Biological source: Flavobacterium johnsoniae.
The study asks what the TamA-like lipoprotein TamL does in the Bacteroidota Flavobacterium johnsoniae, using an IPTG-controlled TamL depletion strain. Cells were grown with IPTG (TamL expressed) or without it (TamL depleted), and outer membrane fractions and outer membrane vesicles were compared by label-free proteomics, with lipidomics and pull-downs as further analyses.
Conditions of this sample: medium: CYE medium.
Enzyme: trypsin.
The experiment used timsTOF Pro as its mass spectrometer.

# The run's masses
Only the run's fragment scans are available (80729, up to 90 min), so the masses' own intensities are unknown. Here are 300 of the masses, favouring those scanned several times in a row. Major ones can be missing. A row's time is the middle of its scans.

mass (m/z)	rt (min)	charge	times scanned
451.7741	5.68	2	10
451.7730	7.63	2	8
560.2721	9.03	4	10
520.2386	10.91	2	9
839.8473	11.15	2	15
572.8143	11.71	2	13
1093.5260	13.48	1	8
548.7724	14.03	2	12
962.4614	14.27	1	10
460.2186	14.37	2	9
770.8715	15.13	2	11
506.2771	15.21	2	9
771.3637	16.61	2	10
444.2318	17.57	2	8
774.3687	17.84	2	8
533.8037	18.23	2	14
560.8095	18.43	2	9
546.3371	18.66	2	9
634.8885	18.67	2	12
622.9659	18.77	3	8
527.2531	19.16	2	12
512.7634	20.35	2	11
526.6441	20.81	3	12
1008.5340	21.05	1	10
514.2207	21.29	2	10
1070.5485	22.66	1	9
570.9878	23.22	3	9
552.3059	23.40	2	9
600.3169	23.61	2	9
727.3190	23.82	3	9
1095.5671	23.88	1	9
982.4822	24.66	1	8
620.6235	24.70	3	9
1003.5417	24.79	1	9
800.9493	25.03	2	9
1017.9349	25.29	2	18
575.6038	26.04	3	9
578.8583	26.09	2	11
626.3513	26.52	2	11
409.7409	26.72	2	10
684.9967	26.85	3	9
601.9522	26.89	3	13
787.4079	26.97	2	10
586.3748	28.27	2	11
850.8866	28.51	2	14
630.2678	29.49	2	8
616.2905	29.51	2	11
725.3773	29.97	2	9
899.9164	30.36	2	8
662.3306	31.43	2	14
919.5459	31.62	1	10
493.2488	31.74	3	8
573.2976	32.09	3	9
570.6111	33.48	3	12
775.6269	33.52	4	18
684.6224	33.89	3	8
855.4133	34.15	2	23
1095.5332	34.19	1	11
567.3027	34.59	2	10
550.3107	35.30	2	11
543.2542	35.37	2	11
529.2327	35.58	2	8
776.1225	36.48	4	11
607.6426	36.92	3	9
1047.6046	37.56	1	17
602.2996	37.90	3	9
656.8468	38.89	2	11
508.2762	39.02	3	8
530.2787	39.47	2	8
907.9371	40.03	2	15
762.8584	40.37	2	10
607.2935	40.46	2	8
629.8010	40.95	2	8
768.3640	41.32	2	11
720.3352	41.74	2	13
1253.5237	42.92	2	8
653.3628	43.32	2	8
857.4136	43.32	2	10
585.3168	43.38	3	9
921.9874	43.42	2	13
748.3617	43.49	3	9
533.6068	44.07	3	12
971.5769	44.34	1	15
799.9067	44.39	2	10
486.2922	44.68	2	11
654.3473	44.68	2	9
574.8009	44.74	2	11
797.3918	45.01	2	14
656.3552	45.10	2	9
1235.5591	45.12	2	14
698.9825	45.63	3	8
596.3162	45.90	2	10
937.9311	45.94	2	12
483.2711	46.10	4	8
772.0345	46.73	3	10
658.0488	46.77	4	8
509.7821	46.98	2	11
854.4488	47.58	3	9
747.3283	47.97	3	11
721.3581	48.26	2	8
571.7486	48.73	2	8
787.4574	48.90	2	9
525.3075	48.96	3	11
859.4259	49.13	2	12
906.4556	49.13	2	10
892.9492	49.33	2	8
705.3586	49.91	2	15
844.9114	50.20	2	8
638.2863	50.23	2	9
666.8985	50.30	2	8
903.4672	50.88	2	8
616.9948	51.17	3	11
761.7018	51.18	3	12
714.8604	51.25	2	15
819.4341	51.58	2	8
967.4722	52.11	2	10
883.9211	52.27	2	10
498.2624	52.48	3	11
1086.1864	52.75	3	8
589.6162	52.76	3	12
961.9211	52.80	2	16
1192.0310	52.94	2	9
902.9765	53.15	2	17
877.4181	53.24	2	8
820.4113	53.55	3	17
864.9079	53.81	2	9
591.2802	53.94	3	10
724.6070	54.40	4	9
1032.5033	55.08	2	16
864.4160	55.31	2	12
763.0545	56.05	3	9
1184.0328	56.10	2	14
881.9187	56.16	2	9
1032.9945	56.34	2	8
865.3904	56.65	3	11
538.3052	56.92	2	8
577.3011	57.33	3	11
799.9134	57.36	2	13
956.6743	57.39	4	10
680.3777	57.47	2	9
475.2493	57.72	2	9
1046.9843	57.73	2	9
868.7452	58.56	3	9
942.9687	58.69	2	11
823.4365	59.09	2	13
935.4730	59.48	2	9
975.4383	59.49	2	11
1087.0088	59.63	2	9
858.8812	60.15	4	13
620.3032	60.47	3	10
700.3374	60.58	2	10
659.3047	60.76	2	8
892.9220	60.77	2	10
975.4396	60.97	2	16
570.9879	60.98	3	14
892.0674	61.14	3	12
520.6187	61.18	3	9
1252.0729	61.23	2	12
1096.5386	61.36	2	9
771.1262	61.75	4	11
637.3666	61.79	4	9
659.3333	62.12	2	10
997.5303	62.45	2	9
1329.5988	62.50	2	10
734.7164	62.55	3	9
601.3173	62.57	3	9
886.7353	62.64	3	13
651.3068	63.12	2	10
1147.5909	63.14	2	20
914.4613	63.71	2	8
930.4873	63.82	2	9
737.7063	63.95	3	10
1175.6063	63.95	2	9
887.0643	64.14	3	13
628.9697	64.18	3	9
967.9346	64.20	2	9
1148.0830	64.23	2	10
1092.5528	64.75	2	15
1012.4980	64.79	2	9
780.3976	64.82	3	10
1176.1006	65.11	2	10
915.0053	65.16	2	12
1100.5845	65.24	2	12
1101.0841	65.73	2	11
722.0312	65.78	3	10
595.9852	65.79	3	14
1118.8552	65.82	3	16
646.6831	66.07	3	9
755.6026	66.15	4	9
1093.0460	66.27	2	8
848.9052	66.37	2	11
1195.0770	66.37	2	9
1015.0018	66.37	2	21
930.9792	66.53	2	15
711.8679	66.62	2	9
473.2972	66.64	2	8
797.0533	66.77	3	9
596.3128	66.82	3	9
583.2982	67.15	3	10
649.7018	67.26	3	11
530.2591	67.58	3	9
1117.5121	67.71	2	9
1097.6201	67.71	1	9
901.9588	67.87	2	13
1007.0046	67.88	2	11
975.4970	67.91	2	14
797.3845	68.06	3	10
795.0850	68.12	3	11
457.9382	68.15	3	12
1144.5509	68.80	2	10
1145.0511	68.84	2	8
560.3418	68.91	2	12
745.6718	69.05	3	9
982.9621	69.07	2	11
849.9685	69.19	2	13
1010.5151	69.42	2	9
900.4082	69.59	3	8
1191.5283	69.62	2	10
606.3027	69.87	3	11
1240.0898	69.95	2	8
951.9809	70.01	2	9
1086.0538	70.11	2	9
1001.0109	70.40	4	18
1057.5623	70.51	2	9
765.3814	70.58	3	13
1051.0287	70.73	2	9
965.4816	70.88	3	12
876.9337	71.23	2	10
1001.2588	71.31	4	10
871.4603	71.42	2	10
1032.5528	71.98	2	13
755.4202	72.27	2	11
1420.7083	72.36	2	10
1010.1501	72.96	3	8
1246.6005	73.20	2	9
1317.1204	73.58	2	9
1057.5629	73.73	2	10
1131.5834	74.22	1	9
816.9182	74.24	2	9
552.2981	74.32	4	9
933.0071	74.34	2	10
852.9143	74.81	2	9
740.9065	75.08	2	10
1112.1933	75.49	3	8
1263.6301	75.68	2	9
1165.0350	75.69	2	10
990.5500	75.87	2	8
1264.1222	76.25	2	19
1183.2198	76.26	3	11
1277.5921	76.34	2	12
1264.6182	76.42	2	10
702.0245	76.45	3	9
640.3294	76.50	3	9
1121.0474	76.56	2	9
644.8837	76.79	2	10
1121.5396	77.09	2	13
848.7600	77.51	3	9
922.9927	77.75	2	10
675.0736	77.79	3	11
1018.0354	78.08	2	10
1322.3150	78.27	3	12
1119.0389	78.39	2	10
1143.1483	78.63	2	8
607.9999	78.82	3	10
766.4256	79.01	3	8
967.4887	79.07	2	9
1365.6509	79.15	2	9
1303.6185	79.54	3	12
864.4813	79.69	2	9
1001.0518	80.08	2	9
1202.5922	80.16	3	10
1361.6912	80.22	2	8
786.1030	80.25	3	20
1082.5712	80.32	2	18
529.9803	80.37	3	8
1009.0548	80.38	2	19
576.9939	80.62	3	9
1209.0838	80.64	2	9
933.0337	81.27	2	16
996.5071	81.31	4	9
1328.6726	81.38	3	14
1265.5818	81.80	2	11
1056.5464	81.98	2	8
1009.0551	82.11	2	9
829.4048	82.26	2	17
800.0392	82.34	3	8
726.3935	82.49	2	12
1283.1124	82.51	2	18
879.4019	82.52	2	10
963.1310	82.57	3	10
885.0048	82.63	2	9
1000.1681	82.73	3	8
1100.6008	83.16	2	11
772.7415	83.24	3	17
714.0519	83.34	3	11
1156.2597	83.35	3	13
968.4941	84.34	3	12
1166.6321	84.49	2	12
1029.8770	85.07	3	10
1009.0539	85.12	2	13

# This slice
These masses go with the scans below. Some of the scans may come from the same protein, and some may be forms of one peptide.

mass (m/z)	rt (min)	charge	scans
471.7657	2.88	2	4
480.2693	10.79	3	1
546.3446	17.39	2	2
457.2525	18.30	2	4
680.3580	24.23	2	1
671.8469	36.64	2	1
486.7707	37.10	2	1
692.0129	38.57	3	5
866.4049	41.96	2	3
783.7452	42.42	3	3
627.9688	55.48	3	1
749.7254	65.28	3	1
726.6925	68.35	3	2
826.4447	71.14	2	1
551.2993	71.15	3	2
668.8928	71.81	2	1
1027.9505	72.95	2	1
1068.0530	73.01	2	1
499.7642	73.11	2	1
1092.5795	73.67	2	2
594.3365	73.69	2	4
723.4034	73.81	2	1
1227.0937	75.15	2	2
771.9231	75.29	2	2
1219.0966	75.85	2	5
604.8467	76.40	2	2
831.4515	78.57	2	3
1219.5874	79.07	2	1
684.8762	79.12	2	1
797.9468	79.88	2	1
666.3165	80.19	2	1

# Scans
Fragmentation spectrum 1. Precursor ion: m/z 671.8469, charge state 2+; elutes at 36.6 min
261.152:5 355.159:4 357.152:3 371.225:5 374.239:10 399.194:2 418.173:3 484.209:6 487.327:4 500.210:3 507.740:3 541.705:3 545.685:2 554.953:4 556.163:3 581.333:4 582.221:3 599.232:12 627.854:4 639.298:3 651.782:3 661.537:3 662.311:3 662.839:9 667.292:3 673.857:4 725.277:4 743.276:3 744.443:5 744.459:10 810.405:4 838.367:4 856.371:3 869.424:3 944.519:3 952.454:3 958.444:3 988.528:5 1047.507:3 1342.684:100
Likeliest peptide: [Gln->pyro-Glu]-QKDEDGSLLINK
Confidence: 0.99
Peaks accounted for:
precursor 1342.684
b5 599.232
y3 374.239
y7 744.459
precursor-H2O^2 662.839
b4 484.209
y2 261.152
y9 988.528
internal GSLL 371.225
b3 355.159
y4 487.327
b7-H2O 725.277
b8-H2O 838.367
b8 856.371
b7 743.276

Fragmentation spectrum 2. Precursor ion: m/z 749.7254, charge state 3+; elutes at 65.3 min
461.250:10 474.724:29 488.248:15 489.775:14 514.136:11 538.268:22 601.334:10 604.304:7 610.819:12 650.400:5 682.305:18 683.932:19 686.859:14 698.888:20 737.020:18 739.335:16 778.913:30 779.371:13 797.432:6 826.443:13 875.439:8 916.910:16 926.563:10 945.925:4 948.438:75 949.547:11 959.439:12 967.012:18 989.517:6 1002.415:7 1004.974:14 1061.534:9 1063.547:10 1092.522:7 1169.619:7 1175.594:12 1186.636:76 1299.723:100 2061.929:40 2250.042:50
Likeliest peptide: KRPSMVPNYIIPSESEMLR
Confidence: 0.60
Close rivals: other (0.40)
Peaks accounted for:
b11 1299.723
b10 1186.636
y8 948.438
y8^2 474.724
b12^2 698.888
internal PNYI 488.248
internal PNYII 601.334
y9 1061.534
b10-NH3 1169.619

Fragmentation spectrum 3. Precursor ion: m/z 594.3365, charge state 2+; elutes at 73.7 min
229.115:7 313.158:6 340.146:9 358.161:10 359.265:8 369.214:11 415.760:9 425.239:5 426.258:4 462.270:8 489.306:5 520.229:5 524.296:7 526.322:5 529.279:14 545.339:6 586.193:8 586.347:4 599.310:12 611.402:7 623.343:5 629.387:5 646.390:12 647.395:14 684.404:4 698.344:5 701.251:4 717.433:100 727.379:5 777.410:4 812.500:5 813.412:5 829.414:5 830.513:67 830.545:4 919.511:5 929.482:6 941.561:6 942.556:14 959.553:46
Likeliest peptide: EVEIATWLVK
Confidence: 0.99
Peaks accounted for:
y6 717.433
y7 830.513
y8 959.553
y5 646.390
b3 358.161
b3-H2O 340.146
y7^2 415.760
y3 359.265
b2 229.115
y4 545.339
y7-H2O 812.500
b7 829.414

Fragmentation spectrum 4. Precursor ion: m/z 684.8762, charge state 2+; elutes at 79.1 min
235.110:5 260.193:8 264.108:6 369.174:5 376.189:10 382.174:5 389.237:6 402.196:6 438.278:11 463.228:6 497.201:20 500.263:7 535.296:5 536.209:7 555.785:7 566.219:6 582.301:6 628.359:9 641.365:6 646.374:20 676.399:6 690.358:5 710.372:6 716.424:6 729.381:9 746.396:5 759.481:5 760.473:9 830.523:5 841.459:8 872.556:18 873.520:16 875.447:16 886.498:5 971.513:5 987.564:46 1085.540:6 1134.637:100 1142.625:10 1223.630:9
Likeliest peptide: SFFDIIEKELK
Confidence: 0.99
Peaks accounted for:
y9 1134.637
y8 987.564
b4 497.201
y5 646.374
y7 872.556
y5-H2O 628.359
y2 260.193
y3 389.237
y10^2 641.365
b2 235.110
b3 382.174

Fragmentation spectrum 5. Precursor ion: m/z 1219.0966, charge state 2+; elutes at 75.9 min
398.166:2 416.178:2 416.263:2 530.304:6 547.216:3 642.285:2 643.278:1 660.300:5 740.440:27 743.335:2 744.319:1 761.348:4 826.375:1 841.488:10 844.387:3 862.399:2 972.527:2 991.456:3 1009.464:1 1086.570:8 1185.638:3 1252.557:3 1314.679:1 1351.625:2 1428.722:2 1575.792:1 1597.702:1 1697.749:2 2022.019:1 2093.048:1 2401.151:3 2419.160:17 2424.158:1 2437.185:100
Likeliest peptide: NETAMLTTFNEVNMTPINQIR
Confidence: 0.99
Peaks accounted for:
precursor 2437.185
y6 740.440
y7 841.488
y9 1086.570
y4 530.304
b6 660.300
b7 761.348
b8-H2O 844.387
b5 547.216
y10 1185.638
b9-H2O 991.456
b11 1252.557
y8 972.527
b8 862.399
y12 1428.722
b12 1351.625
y3 416.263
b7-H2O 743.335
b4 416.178
b15 1697.749
b4-H2O 398.166
b6-H2O 642.285
y17 2022.019
y18 2093.048
b6-NH3 643.278
y13 1575.792
b9 1009.464
y11 1314.679
b7-NH3 744.319

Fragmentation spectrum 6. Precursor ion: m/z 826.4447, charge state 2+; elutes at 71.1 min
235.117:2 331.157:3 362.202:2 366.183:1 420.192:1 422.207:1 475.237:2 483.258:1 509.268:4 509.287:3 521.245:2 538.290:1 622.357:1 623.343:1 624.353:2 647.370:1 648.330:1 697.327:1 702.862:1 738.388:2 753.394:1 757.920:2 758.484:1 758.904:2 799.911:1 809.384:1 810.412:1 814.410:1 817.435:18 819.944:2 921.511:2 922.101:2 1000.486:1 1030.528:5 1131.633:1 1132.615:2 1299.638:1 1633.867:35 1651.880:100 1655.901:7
Likeliest peptide: HPNATPIALDIFNTK
Confidence: 0.99
Peaks accounted for:
precursor 1651.880
precursor-H2O^2 817.435
b10 1030.528
y4 509.268
b3-H2O 331.157
y9-NH3^2 509.287
y14^2 757.920
b5 521.245
y3 362.202
b2 235.117
y8 921.511
y10 1131.633
b14^2 753.394
b4 420.192
b13^2 702.862
y5 622.357

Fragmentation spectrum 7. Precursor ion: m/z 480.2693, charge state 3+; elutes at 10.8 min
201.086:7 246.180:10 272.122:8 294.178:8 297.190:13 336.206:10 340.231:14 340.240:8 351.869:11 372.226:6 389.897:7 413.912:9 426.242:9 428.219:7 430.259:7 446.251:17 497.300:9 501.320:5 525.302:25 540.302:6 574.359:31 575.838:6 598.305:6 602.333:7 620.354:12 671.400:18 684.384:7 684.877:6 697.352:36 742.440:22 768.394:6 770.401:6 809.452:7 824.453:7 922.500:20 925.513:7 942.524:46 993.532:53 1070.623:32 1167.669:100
Likeliest peptide: AEAPKAEAPKAEVK
Confidence: 0.99
Peaks accounted for:
y11 1167.669
b10 993.532
y9 942.524
b7 697.352
y10 1070.623
y5 574.359
internal PKAEV 525.302
y7 742.440
y6 671.400
internal APK 297.190
y2 246.180
y6^2 336.206
b3 272.122
b2 201.086
y13^2 684.384
y11^3 389.897
y9-NH3 925.513
b8 768.394

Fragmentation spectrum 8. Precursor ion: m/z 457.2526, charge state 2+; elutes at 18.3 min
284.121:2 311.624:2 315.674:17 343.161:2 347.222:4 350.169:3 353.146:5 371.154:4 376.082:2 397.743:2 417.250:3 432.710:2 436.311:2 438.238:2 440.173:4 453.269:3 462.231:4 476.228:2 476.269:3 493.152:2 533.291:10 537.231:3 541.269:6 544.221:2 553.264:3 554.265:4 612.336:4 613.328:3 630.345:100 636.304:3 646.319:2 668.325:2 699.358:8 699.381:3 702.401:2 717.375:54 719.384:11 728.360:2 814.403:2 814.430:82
Likeliest peptide: VPSPGESIK
Confidence: 0.99
Peaks accounted for:
y6 630.345
y8 814.430
y7 717.375
y6^2 315.674
y5 533.291
y7-H2O 699.358
y6-H2O 612.336
internal SPGE 371.154
b7-H2O 636.304
y4 476.269
b5 438.238
internal PGE 284.121

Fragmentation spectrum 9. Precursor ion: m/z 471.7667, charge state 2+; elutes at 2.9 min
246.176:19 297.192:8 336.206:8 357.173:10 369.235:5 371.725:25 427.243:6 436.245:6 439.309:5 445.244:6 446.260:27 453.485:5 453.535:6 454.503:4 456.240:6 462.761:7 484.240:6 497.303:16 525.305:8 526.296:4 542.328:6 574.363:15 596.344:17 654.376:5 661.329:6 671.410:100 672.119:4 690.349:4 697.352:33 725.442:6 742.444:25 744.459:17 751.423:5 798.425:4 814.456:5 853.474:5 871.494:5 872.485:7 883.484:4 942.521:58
Relative to scan 7, the neutral mass is about 496.27 Da lighter. Recurring here: scan 7's b7, y5, y6, y6^2 and y7. Shifted by that mass, divided by the ion's charge: that scan's y9 to 446.260 (y4 here), y13^2 to 436.245 (y8^2 here).
Likeliest peptide: AEAPKAEVK
Confidence: 0.99
Peaks accounted for:
y6 671.410
precursor 942.521
b7 697.352
y4 446.260
y7^2 371.725
y7 742.444
y5 574.363
y6^2 336.206
internal APK 297.192
internal PKAEV 525.305
precursor-H2O^2 462.761
y8^2 436.245
y8-H2O^2 427.243
y8-H2O 853.474
y8 871.494
y6-NH3 654.376

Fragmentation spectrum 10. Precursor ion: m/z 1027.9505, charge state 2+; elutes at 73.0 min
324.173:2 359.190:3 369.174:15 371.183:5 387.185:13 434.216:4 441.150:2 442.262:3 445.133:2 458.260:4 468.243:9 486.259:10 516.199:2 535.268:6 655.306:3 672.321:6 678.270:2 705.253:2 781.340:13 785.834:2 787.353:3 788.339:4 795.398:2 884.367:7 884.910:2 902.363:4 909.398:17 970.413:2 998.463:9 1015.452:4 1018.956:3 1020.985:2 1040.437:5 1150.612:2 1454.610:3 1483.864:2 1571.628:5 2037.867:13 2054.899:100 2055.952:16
Likeliest peptide: EGTVVDADDLMQDMTDTAK
Confidence: 0.99
Peaks accounted for:
y8 909.398
b4-H2O 369.174
b4 387.185
y7 781.340
b5 486.259
b5-H2O 468.243
b9-H2O 884.367
y5 535.268
b7 672.321
y9 1040.437
b9 902.363
b10 1015.452
y4 434.216
a5 458.260
precursor-H2O^2 1018.956
b8 787.353
y13 1454.610
a4 359.190

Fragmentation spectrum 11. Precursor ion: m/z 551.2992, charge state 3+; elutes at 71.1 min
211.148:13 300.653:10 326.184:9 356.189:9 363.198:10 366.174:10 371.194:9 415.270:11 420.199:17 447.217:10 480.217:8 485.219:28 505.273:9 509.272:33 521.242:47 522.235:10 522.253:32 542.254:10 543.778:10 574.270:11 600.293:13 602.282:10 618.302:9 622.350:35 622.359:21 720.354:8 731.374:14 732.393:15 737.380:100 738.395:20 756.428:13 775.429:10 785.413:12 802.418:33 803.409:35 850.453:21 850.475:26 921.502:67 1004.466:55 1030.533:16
Same neutral mass as scan 6, in a different charge state and at about the same time. Shared peaks include that scan's b4, b5, b10, y4, y5 and y8.
Likeliest peptide: HPNATPIALDIFNTK
Confidence: 0.99
Peaks accounted for:
y6 737.380
y8 921.502
b5 521.242
y4 509.272
b8 802.418
y7 850.475
y5 622.359
b4 420.199
b10 1030.533
b7 731.374
b6-H2O 600.293
b6-H2O^2 300.653
b6 618.302
y6-NH3 720.354

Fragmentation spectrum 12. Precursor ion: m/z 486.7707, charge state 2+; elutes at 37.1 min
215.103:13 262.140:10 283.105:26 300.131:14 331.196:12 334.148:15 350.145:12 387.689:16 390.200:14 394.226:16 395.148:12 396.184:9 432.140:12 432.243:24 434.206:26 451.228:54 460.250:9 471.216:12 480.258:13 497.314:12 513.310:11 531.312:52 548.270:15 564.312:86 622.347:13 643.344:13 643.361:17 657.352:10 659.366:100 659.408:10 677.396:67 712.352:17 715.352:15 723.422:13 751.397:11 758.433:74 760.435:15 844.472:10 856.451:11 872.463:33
Likeliest peptide: DVVQVGLDK
Confidence: 0.99
Peaks accounted for:
y6 659.366
y7 758.433
y5 531.312
y4 432.243
b2 215.103
y5-H2O 513.310
y2 262.140

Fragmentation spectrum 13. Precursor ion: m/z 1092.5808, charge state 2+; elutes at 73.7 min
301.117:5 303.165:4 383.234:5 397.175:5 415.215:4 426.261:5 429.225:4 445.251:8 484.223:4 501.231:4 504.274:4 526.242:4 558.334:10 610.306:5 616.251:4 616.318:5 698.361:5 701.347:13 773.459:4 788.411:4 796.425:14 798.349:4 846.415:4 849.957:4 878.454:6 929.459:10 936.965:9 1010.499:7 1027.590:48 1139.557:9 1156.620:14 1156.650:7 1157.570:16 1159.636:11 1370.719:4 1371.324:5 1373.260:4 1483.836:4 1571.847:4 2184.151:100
Likeliest peptide: VTIDGQSIDVEPGTTILQAAR
Confidence: 0.90
Peaks accounted for:
precursor 2184.151
y10 1027.590
b11 1157.570
y11 1156.620
b8-H2O 796.425
b7 701.347
b9 929.459
y5 558.334
b11-H2O 1139.557
y4 445.251
y17^2 878.454
internal DGQ 301.117
y13 1370.719
y16^2 849.957

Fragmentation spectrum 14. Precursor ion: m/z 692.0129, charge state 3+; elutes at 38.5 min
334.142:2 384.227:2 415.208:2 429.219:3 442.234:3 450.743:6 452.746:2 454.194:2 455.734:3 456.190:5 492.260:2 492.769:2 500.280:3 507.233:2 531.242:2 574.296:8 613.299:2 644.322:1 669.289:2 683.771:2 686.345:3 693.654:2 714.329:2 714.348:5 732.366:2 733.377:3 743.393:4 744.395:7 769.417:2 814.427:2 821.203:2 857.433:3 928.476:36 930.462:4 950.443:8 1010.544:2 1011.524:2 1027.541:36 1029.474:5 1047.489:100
Likeliest peptide: ITKDDAVNAVPSMGTPTGGSR
Confidence: 0.90
Peaks accounted for:
y11 1047.489
b10 1027.541
b9 928.476
y6 574.296
y10 950.443
y8-H2O 714.348
y11-H2O 1029.474
y19^2 930.462
b7 743.393
b8 857.433
b8^2 429.219
precursor-NH3^3 686.345
b9-H2O^2 455.734
y8 732.366
internal VNAV 384.227
b6 644.322

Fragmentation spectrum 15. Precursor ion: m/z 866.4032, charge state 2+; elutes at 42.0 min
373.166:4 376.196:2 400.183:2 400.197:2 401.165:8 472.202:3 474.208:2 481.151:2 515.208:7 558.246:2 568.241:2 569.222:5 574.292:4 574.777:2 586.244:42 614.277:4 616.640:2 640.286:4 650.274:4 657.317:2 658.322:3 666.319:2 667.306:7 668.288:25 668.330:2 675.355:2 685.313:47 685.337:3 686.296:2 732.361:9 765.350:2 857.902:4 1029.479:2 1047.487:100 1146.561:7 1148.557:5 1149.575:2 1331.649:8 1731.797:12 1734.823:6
Against scan 14, the neutral mass is about 342.23 Da lighter. Shared peaks include scan 14's y6, y8 and y11. Shifted by that mass: scan 14's b7 to 401.165 (b4 here), b8 to 515.208 (b5 here), b9 to 586.244 (b6 here), b10 to 685.313 (b7 here).
Likeliest peptide: DDAVNAVPSMGTPTGGSR
Confidence: 0.90
Peaks accounted for:
y11 1047.487
b7 685.313
b6 586.244
b7-NH3 668.288
precursor 1731.797
y8 732.361
b4 401.165
b5 515.208
b7-H2O 667.306
y12 1146.561
b6-NH3 569.222
y6 574.292
y14-H2O^2 657.317
internal DAVN 400.183
a6 558.246
y11-H2O 1029.479
y14^2 666.319
y4 376.196

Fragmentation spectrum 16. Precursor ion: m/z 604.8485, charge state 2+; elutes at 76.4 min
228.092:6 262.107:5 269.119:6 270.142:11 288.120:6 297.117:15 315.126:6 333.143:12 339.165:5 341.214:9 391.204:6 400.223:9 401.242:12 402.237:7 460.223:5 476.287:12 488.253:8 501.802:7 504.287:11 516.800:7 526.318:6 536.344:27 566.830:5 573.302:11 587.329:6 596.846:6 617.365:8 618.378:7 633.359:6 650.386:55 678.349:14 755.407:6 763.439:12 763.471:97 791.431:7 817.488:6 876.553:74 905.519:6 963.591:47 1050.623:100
Likeliest peptide: SASSLINYLLK
Confidence: 0.99
Peaks accounted for:
y9 1050.623
y6 763.471
y7 876.553
y5 650.386
y8 963.591
y4 536.344
b4 333.143
internal SSLI 401.242
y5-NH3 633.359
b4-H2O 315.126

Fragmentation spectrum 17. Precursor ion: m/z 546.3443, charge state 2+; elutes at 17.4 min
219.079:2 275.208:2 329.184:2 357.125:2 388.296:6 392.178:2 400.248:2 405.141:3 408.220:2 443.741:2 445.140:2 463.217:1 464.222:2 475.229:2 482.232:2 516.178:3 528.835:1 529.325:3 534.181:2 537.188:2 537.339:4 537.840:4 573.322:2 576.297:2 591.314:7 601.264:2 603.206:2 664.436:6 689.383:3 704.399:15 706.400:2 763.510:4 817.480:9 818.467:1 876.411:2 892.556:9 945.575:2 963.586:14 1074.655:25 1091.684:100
Likeliest peptide: SLINYLLKK
Confidence: 0.95
Peaks accounted for:
precursor 1091.684
b6 704.399
b7 817.480
b5 591.314
y5 664.436
y3 388.296
precursor-H2O^2 13C 537.840
precursor-H2O^2 537.339
b8 945.575
y2 275.208

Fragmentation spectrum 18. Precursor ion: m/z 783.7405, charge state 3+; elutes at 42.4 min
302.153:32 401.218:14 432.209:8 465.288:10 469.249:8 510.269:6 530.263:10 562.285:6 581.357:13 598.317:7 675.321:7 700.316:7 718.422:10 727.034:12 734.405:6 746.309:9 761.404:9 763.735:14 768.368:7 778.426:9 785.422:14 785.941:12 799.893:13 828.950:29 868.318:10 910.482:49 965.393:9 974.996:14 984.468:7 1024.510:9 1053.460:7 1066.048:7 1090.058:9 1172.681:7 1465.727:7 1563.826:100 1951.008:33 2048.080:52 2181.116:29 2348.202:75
Likeliest peptide: AVMVEYSSPNTNKPLHLGHVR
Confidence: 0.90
Peaks accounted for:
y18 2048.080
y16^2 910.482
b3 302.153
y15^2 828.950
y14^2 785.422
y17^2 974.996
b4 401.218
y5 581.357
y6 718.422
b5 530.263
y19^2 1090.058
b6-H2O 675.321

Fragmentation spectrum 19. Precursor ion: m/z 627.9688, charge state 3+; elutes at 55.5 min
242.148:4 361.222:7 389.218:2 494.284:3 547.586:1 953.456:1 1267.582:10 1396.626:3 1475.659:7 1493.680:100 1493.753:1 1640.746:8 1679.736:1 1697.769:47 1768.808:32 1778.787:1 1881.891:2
Likeliest peptide: none found

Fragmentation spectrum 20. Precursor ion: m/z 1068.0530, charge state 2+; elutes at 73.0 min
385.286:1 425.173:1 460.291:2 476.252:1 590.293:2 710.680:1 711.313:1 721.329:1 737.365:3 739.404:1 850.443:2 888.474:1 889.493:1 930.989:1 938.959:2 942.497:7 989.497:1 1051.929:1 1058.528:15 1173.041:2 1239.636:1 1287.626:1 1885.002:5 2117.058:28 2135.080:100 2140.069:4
Likeliest peptide: QFINSFLPYHPTDSVEIK
Confidence: 0.60
Close rivals: other (0.40)
Peaks accounted for:
precursor 2135.080
b6 737.365
b7 850.443
b5 590.293
y8 888.474

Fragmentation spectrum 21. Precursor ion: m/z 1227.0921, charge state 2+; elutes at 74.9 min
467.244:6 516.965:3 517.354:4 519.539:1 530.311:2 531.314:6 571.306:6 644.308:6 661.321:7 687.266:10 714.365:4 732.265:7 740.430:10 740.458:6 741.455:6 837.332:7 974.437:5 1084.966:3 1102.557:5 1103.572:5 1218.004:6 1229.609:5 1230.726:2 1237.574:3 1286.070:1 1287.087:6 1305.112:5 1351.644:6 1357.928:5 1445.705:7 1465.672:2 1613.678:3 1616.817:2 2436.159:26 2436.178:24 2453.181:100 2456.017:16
Relative to scan 5, the neutral mass is about 15.99 Da heavier. Recurring here: scan 5's b12, y4 and y6. Shifted by that mass: that scan's y9 to 1102.557.
Likeliest peptide: NETAMLTTFNEVNM[Oxidation]TPINQIR
Confidence: 0.60
Close rivals: other (0.40)
Peaks accounted for:
precursor 2453.181
y6 740.430
b12 1351.644
y9 1102.557
y12-NH3^2 714.365
y4 530.311
b13 1465.672

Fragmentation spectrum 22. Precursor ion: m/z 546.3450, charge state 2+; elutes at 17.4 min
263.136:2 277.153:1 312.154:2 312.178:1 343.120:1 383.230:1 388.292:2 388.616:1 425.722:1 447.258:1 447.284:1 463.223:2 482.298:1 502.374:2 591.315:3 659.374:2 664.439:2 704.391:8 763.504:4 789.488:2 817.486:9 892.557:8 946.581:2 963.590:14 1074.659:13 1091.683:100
Same precursor as scan 17 and at about the same time. The peaks in common include scan 17's b5, b6, b7, y3 and y5.
Likeliest peptide: SLINYLLKK
Confidence: 0.60
Close rivals: other (0.40)
Peaks accounted for:
precursor 1091.683
b7 817.486
b6 704.391
b5 591.315
y5 664.439
a7 789.488
y3 388.292

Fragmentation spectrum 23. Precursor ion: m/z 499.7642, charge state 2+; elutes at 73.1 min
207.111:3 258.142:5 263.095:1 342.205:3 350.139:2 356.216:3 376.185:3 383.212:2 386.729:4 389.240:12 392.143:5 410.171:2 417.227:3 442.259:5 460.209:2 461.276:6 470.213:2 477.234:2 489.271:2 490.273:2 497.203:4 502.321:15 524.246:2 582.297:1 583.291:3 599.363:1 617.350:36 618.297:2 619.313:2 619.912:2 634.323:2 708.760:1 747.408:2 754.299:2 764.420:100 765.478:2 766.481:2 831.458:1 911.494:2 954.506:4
Against scan 4, the neutral mass is about 370.22 Da lighter. Shared peaks include that scan's b4. Shifted by that mass: that scan's y7 to 502.321 (y4 here), y8 to 617.350 (y5 here), y9 to 764.420 (y6 here).
Likeliest peptide: SFFDIIEK
Confidence: 0.99
Peaks accounted for:
y6 764.420
y5 617.350
y4 502.321
y3 389.240
y2-H2O 258.142
b4 497.203
internal FDI 376.185
internal IIE 356.216
internal DII 342.205
a2 207.111
internal FFD 410.171
y7 911.494
internal FDII 489.271

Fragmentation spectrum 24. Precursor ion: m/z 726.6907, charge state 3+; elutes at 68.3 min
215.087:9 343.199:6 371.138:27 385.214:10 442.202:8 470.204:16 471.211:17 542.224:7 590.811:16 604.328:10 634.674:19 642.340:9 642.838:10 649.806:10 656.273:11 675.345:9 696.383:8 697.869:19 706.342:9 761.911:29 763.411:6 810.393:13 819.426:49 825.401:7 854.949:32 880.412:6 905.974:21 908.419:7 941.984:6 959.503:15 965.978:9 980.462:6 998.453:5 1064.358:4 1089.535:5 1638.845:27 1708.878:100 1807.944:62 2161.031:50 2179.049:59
Likeliest peptide: C[Carbamidomethyl]VQ[Ammonia-loss]VADQLTDNRVHGVLDR
Confidence: 0.40
Close rivals: other (0.60)
Peaks accounted for:
y15 1708.878
y16 1807.944
y14^2 819.426
y15^2 854.949
y13^2 761.911
b3 371.138
y12^2 697.869
b4 470.204
y10^2 590.811
b14^2 810.393
b6 656.273
y3-H2O 385.214
y6 696.383
internal QLT 343.199
b9-H2O 980.462
b9 998.453

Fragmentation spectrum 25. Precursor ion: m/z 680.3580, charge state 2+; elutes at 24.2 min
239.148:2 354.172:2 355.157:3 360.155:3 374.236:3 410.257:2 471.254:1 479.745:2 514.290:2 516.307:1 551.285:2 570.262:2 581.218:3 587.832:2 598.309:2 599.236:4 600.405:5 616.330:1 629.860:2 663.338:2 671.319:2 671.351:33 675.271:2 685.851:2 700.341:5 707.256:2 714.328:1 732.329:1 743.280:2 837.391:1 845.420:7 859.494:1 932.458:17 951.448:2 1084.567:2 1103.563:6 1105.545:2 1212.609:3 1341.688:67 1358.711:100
Likeliest peptide: QKDEDGSLLINK
Confidence: 0.90
Peaks accounted for:
precursor-H2O^2 671.351
y10 1103.563
y5 600.405
b5-NH3 599.236
b3-NH3 355.157
y3 374.236
b2-H2O 239.148
b11-H2O^2 598.309
b7-NH3 743.280
b3-H2O 354.172
y11^2 616.330
y8 859.494

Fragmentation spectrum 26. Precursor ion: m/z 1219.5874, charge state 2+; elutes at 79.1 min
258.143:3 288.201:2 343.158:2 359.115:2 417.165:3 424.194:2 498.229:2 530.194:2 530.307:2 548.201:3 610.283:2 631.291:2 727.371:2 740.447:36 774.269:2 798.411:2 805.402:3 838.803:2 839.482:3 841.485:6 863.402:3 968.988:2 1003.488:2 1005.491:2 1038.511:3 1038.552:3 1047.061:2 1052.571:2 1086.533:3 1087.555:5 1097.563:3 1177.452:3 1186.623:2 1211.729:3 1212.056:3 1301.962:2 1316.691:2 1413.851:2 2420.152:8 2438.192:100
Against scan 5, the neutral mass is about 0.98 Da heavier. Recurring here: that scan's y4, y6 and y7. Shifted by that mass: scan 5's y9 to 1087.555, y10 to 1186.623.
Likeliest peptide: NETAMLTTFNEVN[Deamidated]MTPINQIR
Confidence: 0.70
Close rivals: N[Deamidated]ETAMLTTFNEVNMTPINQIR (0.20)
Localization is not certain.
Peaks accounted for under the best match:
y6 740.447
y7 841.485
y9 1087.555
y18-H2O^2 1038.511
y10 1186.623
y2 288.201
internal NEV 343.158
y17-NH3^2 1003.488
b5-NH3 530.194
y4 530.307

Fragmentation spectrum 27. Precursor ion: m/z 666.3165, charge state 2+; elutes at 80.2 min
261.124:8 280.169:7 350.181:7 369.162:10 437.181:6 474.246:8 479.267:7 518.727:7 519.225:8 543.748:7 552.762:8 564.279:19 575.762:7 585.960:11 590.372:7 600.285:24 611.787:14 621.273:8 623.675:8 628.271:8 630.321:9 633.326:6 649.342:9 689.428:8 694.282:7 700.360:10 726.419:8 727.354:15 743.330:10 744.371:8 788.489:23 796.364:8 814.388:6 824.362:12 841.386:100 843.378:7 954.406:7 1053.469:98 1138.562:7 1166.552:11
Likeliest peptide: VPYFGYNPDLF
Confidence: 0.98
Peaks accounted for:
b7 841.386
b9 1053.469
b5 564.279
b6 727.354
b7-NH3 824.362
b10 1166.552
internal PY 261.124
a10 1138.562

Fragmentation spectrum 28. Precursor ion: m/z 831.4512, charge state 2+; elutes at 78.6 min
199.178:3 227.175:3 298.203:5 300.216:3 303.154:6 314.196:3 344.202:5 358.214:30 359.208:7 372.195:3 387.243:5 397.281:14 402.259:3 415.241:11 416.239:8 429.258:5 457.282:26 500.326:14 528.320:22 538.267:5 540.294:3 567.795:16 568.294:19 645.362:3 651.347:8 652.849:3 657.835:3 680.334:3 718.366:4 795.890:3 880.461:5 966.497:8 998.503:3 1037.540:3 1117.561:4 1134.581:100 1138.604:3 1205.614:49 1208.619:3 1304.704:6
Likeliest peptide: LIMVAPASLDITDFR
Confidence: 0.99
Peaks accounted for:
y10 1134.581
y11 1205.614
b3 358.214
b4 457.282
b5 528.320
y10^2 13C 568.294
y10^2 567.795
a5 500.326
internal IMVA 415.241
y8 966.497
y5 651.347
y12 1304.704
internal IMV 344.202
y4 538.267
y13^2 718.366
y10-NH3 1117.561
y9 1037.540
a2 199.178
b2 227.175
y12^2 652.849

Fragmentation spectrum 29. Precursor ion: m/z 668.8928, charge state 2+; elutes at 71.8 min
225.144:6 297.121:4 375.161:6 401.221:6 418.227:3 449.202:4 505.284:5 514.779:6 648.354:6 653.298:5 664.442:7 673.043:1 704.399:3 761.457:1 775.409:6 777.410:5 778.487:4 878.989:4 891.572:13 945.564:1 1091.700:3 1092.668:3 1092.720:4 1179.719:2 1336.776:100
Compared with scan 16, the neutral mass is about 128.09 Da heavier. Moved by the same mass: that scan's y4 to 664.442 (y5 here), y5 to 778.487 (y6 here), y6 to 891.572 (y7 here), y8 to 1091.700 (y9 here).
Likeliest peptide: SASSLINYLLKK
Confidence: 0.90
Peaks accounted for:
precursor 1336.776
y7 891.572
y5 664.442
y6 778.487
y9 1091.700
y6-NH3 761.457

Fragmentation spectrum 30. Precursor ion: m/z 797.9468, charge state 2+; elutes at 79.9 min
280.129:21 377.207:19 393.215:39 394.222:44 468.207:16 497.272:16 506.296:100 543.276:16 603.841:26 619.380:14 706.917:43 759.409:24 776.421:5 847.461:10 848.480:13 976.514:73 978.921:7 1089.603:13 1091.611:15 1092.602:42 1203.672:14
Likeliest peptide: [Gln->pyro-Glu]-QAPIIIEAQEMLKK
Confidence: 0.99
Peaks accounted for:
b5 506.296
y8 976.514
y12^2 706.917
b4 393.215
y6-NH3 759.409
b3 280.129
b6 619.380
y9 1089.603
y7 847.461
y6 776.421

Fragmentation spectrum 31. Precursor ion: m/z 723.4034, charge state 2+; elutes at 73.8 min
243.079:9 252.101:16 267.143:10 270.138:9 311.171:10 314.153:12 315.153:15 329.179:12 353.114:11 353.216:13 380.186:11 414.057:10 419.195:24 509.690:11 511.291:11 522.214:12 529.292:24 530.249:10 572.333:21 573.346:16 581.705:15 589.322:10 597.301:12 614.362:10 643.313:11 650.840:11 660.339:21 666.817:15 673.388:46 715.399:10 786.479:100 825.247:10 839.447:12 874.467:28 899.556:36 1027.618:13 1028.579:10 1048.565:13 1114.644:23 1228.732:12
Likeliest peptide: MSLSQILTPSIQK
Confidence: 0.99
Peaks accounted for:
y7 786.479
y6 673.388
y8 899.556
b8 874.467
b4 419.195
y10 1114.644
b6 660.339
y5 572.333
y9 1027.618
b3-H2O 314.153
internal LSQ 329.179
b6-NH3 643.313
y11^2 614.362
internal LSQ-H2O 311.171

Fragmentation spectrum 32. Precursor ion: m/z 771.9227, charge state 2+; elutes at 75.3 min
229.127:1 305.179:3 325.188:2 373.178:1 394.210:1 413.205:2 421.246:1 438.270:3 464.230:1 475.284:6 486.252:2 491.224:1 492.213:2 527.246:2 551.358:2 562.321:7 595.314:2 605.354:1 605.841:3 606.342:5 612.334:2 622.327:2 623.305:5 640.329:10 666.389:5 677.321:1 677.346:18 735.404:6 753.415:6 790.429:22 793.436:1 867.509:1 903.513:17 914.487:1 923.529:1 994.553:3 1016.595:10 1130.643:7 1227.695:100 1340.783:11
Likeliest peptide: SDLPNLLLDSGIASK
Confidence: 0.99
Peaks accounted for:
y12 1227.695
y8 790.429
y7 677.346
y9 903.513
y13 1340.783
y10 1016.595
b6 640.329
y6 562.321
y11 1130.643
b7-H2O 735.404
y5 475.284
b7 753.415
b6-NH3 623.305
y3 305.179
internal LPNL 438.270
y12-NH3^2 605.841
b6-H2O 622.327
a6 612.334
b5 527.246
internal LPN 325.188
b4 413.205
internal PNLLL 551.358

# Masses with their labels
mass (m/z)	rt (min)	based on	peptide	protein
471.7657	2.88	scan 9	AEAPKAEVK	Dihydrolipoyllysine-residue succinyltransferase component of 2-oxoglutarate dehydrogenase complex (A5FKI1)
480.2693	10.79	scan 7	AEAPKAEAPKAEVK	Dihydrolipoyllysine-residue succinyltransferase component of 2-oxoglutarate dehydrogenase complex (A5FKI1)
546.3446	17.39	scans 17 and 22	SLINYLLKK	Saccharopine dehydrogenase, NADP-dependent (A0A1M5GVA2)
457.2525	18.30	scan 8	VPSPGESIK	Dihydrolipoyllysine-residue succinyltransferase component of 2-oxoglutarate dehydrogenase complex (A5FKI1)
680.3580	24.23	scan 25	QKDEDGSLLINK	6-phosphogluconate dehydrogenase, decarboxylating (A5FAH3)
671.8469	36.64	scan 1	[Gln->pyro-Glu]-QKDEDGSLLINK	6-phosphogluconate dehydrogenase, decarboxylating (A5FAH3)
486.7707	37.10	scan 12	DVVQVGLDK	argS
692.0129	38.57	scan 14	ITKDDAVNAVPSMGTPTGGSR	Dihydrolipoyllysine-residue succinyltransferase component of 2-oxoglutarate dehydrogenase complex (A5FKI1)
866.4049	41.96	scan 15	DDAVNAVPSMGTPTGGSR	Dihydrolipoyllysine-residue succinyltransferase component of 2-oxoglutarate dehydrogenase complex (A5FKI1)
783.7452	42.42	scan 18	AVMVEYSSPNTNKPLHLGHVR	argS
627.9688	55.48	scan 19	no label	-
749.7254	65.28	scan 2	KRPSMVPNYIIPSESEMLR (uncertain)	DNA-binding transcriptional regulator, LysR family (A0A1M5RXY0), if the peptide is right
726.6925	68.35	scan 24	C[Carbamidomethyl]VQ[Ammonia-loss]VADQLTDNRVHGVLDR (only a guess)	NADH dehydrogenase subunit G (A0A1M6QB21), if the peptide is right
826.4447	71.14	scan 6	HPNATPIALDIFNTK	Saccharopine dehydrogenase, NADP-dependent (A0A1M5GVA2)
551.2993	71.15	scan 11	HPNATPIALDIFNTK	Saccharopine dehydrogenase, NADP-dependent (A0A1M5GVA2)
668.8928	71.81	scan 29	SASSLINYLLKK	Saccharopine dehydrogenase, NADP-dependent (A0A1M5GVA2)
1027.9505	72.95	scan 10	EGTVVDADDLMQDMTDTAK	argS
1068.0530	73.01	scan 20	QFINSFLPYHPTDSVEIK (uncertain)	Saccharopine dehydrogenase, NADP-dependent (A0A1M5GVA2), if the peptide is right
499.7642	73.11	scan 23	SFFDIIEK	DNA-binding transcriptional regulator, LysR family (A0A1M5RXY0)
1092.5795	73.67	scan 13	VTIDGQSIDVEPGTTILQAAR	NADH dehydrogenase subunit G (A0A1M6QB21)
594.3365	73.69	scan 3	EVEIATWLVK	Dihydrolipoyllysine-residue succinyltransferase component of 2-oxoglutarate dehydrogenase complex (A5FKI1)
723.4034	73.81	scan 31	MSLSQILTPSIQK	argS
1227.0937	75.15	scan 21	NETAMLTTFNEVNM[Oxidation]TPINQIR (uncertain)	Dihydrolipoyllysine-residue succinyltransferase component of 2-oxoglutarate dehydrogenase complex (A5FKI1), if the peptide is right
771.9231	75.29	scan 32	SDLPNLLLDSGIASK	6-phosphogluconate dehydrogenase, decarboxylating (A5FAH3)
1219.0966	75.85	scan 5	NETAMLTTFNEVNMTPINQIR	Dihydrolipoyllysine-residue succinyltransferase component of 2-oxoglutarate dehydrogenase complex (A5FKI1)
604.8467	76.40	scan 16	SASSLINYLLK	Saccharopine dehydrogenase, NADP-dependent (A0A1M5GVA2)
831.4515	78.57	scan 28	LIMVAPASLDITDFR	DNA-binding transcriptional regulator, LysR family (A0A1M5RXY0)
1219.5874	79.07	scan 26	NETAMLTTFNEVN[Deamidated]MTPINQIR (site uncertain)	Dihydrolipoyllysine-residue succinyltransferase component of 2-oxoglutarate dehydrogenase complex (A5FKI1)
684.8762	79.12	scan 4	SFFDIIEKELK	DNA-binding transcriptional regulator, LysR family (A0A1M5RXY0)
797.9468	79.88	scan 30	[Gln->pyro-Glu]-QAPIIIEAQEMLKK	argS
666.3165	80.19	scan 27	VPYFGYNPDLF	Saccharopine dehydrogenase, NADP-dependent (A0A1M5GVA2)

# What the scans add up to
- Scans 1, 25 and 32: 2 peptides of 6-phosphogluconate dehydrogenase, decarboxylating (Fjoh_4799, A5FAH3). These scans cover residues 242-253 and 383-397 of its 469 residues.
- Scans 3, 5, 7, 8, 9, 14, 15 and 26: 7 peptides of Dihydrolipoyllysine-residue succinyltransferase component of 2-oxoglutarate dehydrogenase complex (Fjoh_1255, A5FKI1). These scans cover residues 7-25, 97-110, 155-175 and 198-218 of its 415 residues. Scan 21 may belong here too.
- Scans 4, 23 and 28: 3 peptides of DNA-binding transcriptional regulator, LysR family (SAMN05444388_10954, A0A1M5RXY0). These scans cover residues 160-174 and 284-294 of its 301 residues. Scan 2 may belong here too.
- Scans 6, 11, 16, 17, 27 and 29: 5 peptides of Saccharopine dehydrogenase, NADP-dependent (SAMN05444388_101580, A0A1M5GVA2). These scans cover residues 12-23, 48-62 and 444-454 of its 454 residues. Scans 20 and 22 may belong here too.
- Scans 10, 12, 18, 30 and 31: 5 peptides of Arginine--tRNA ligase (argS, A5FND6). These scans cover residues 1-13, 115-135, 225-238, 287-295 and 399-417 of its 592 residues.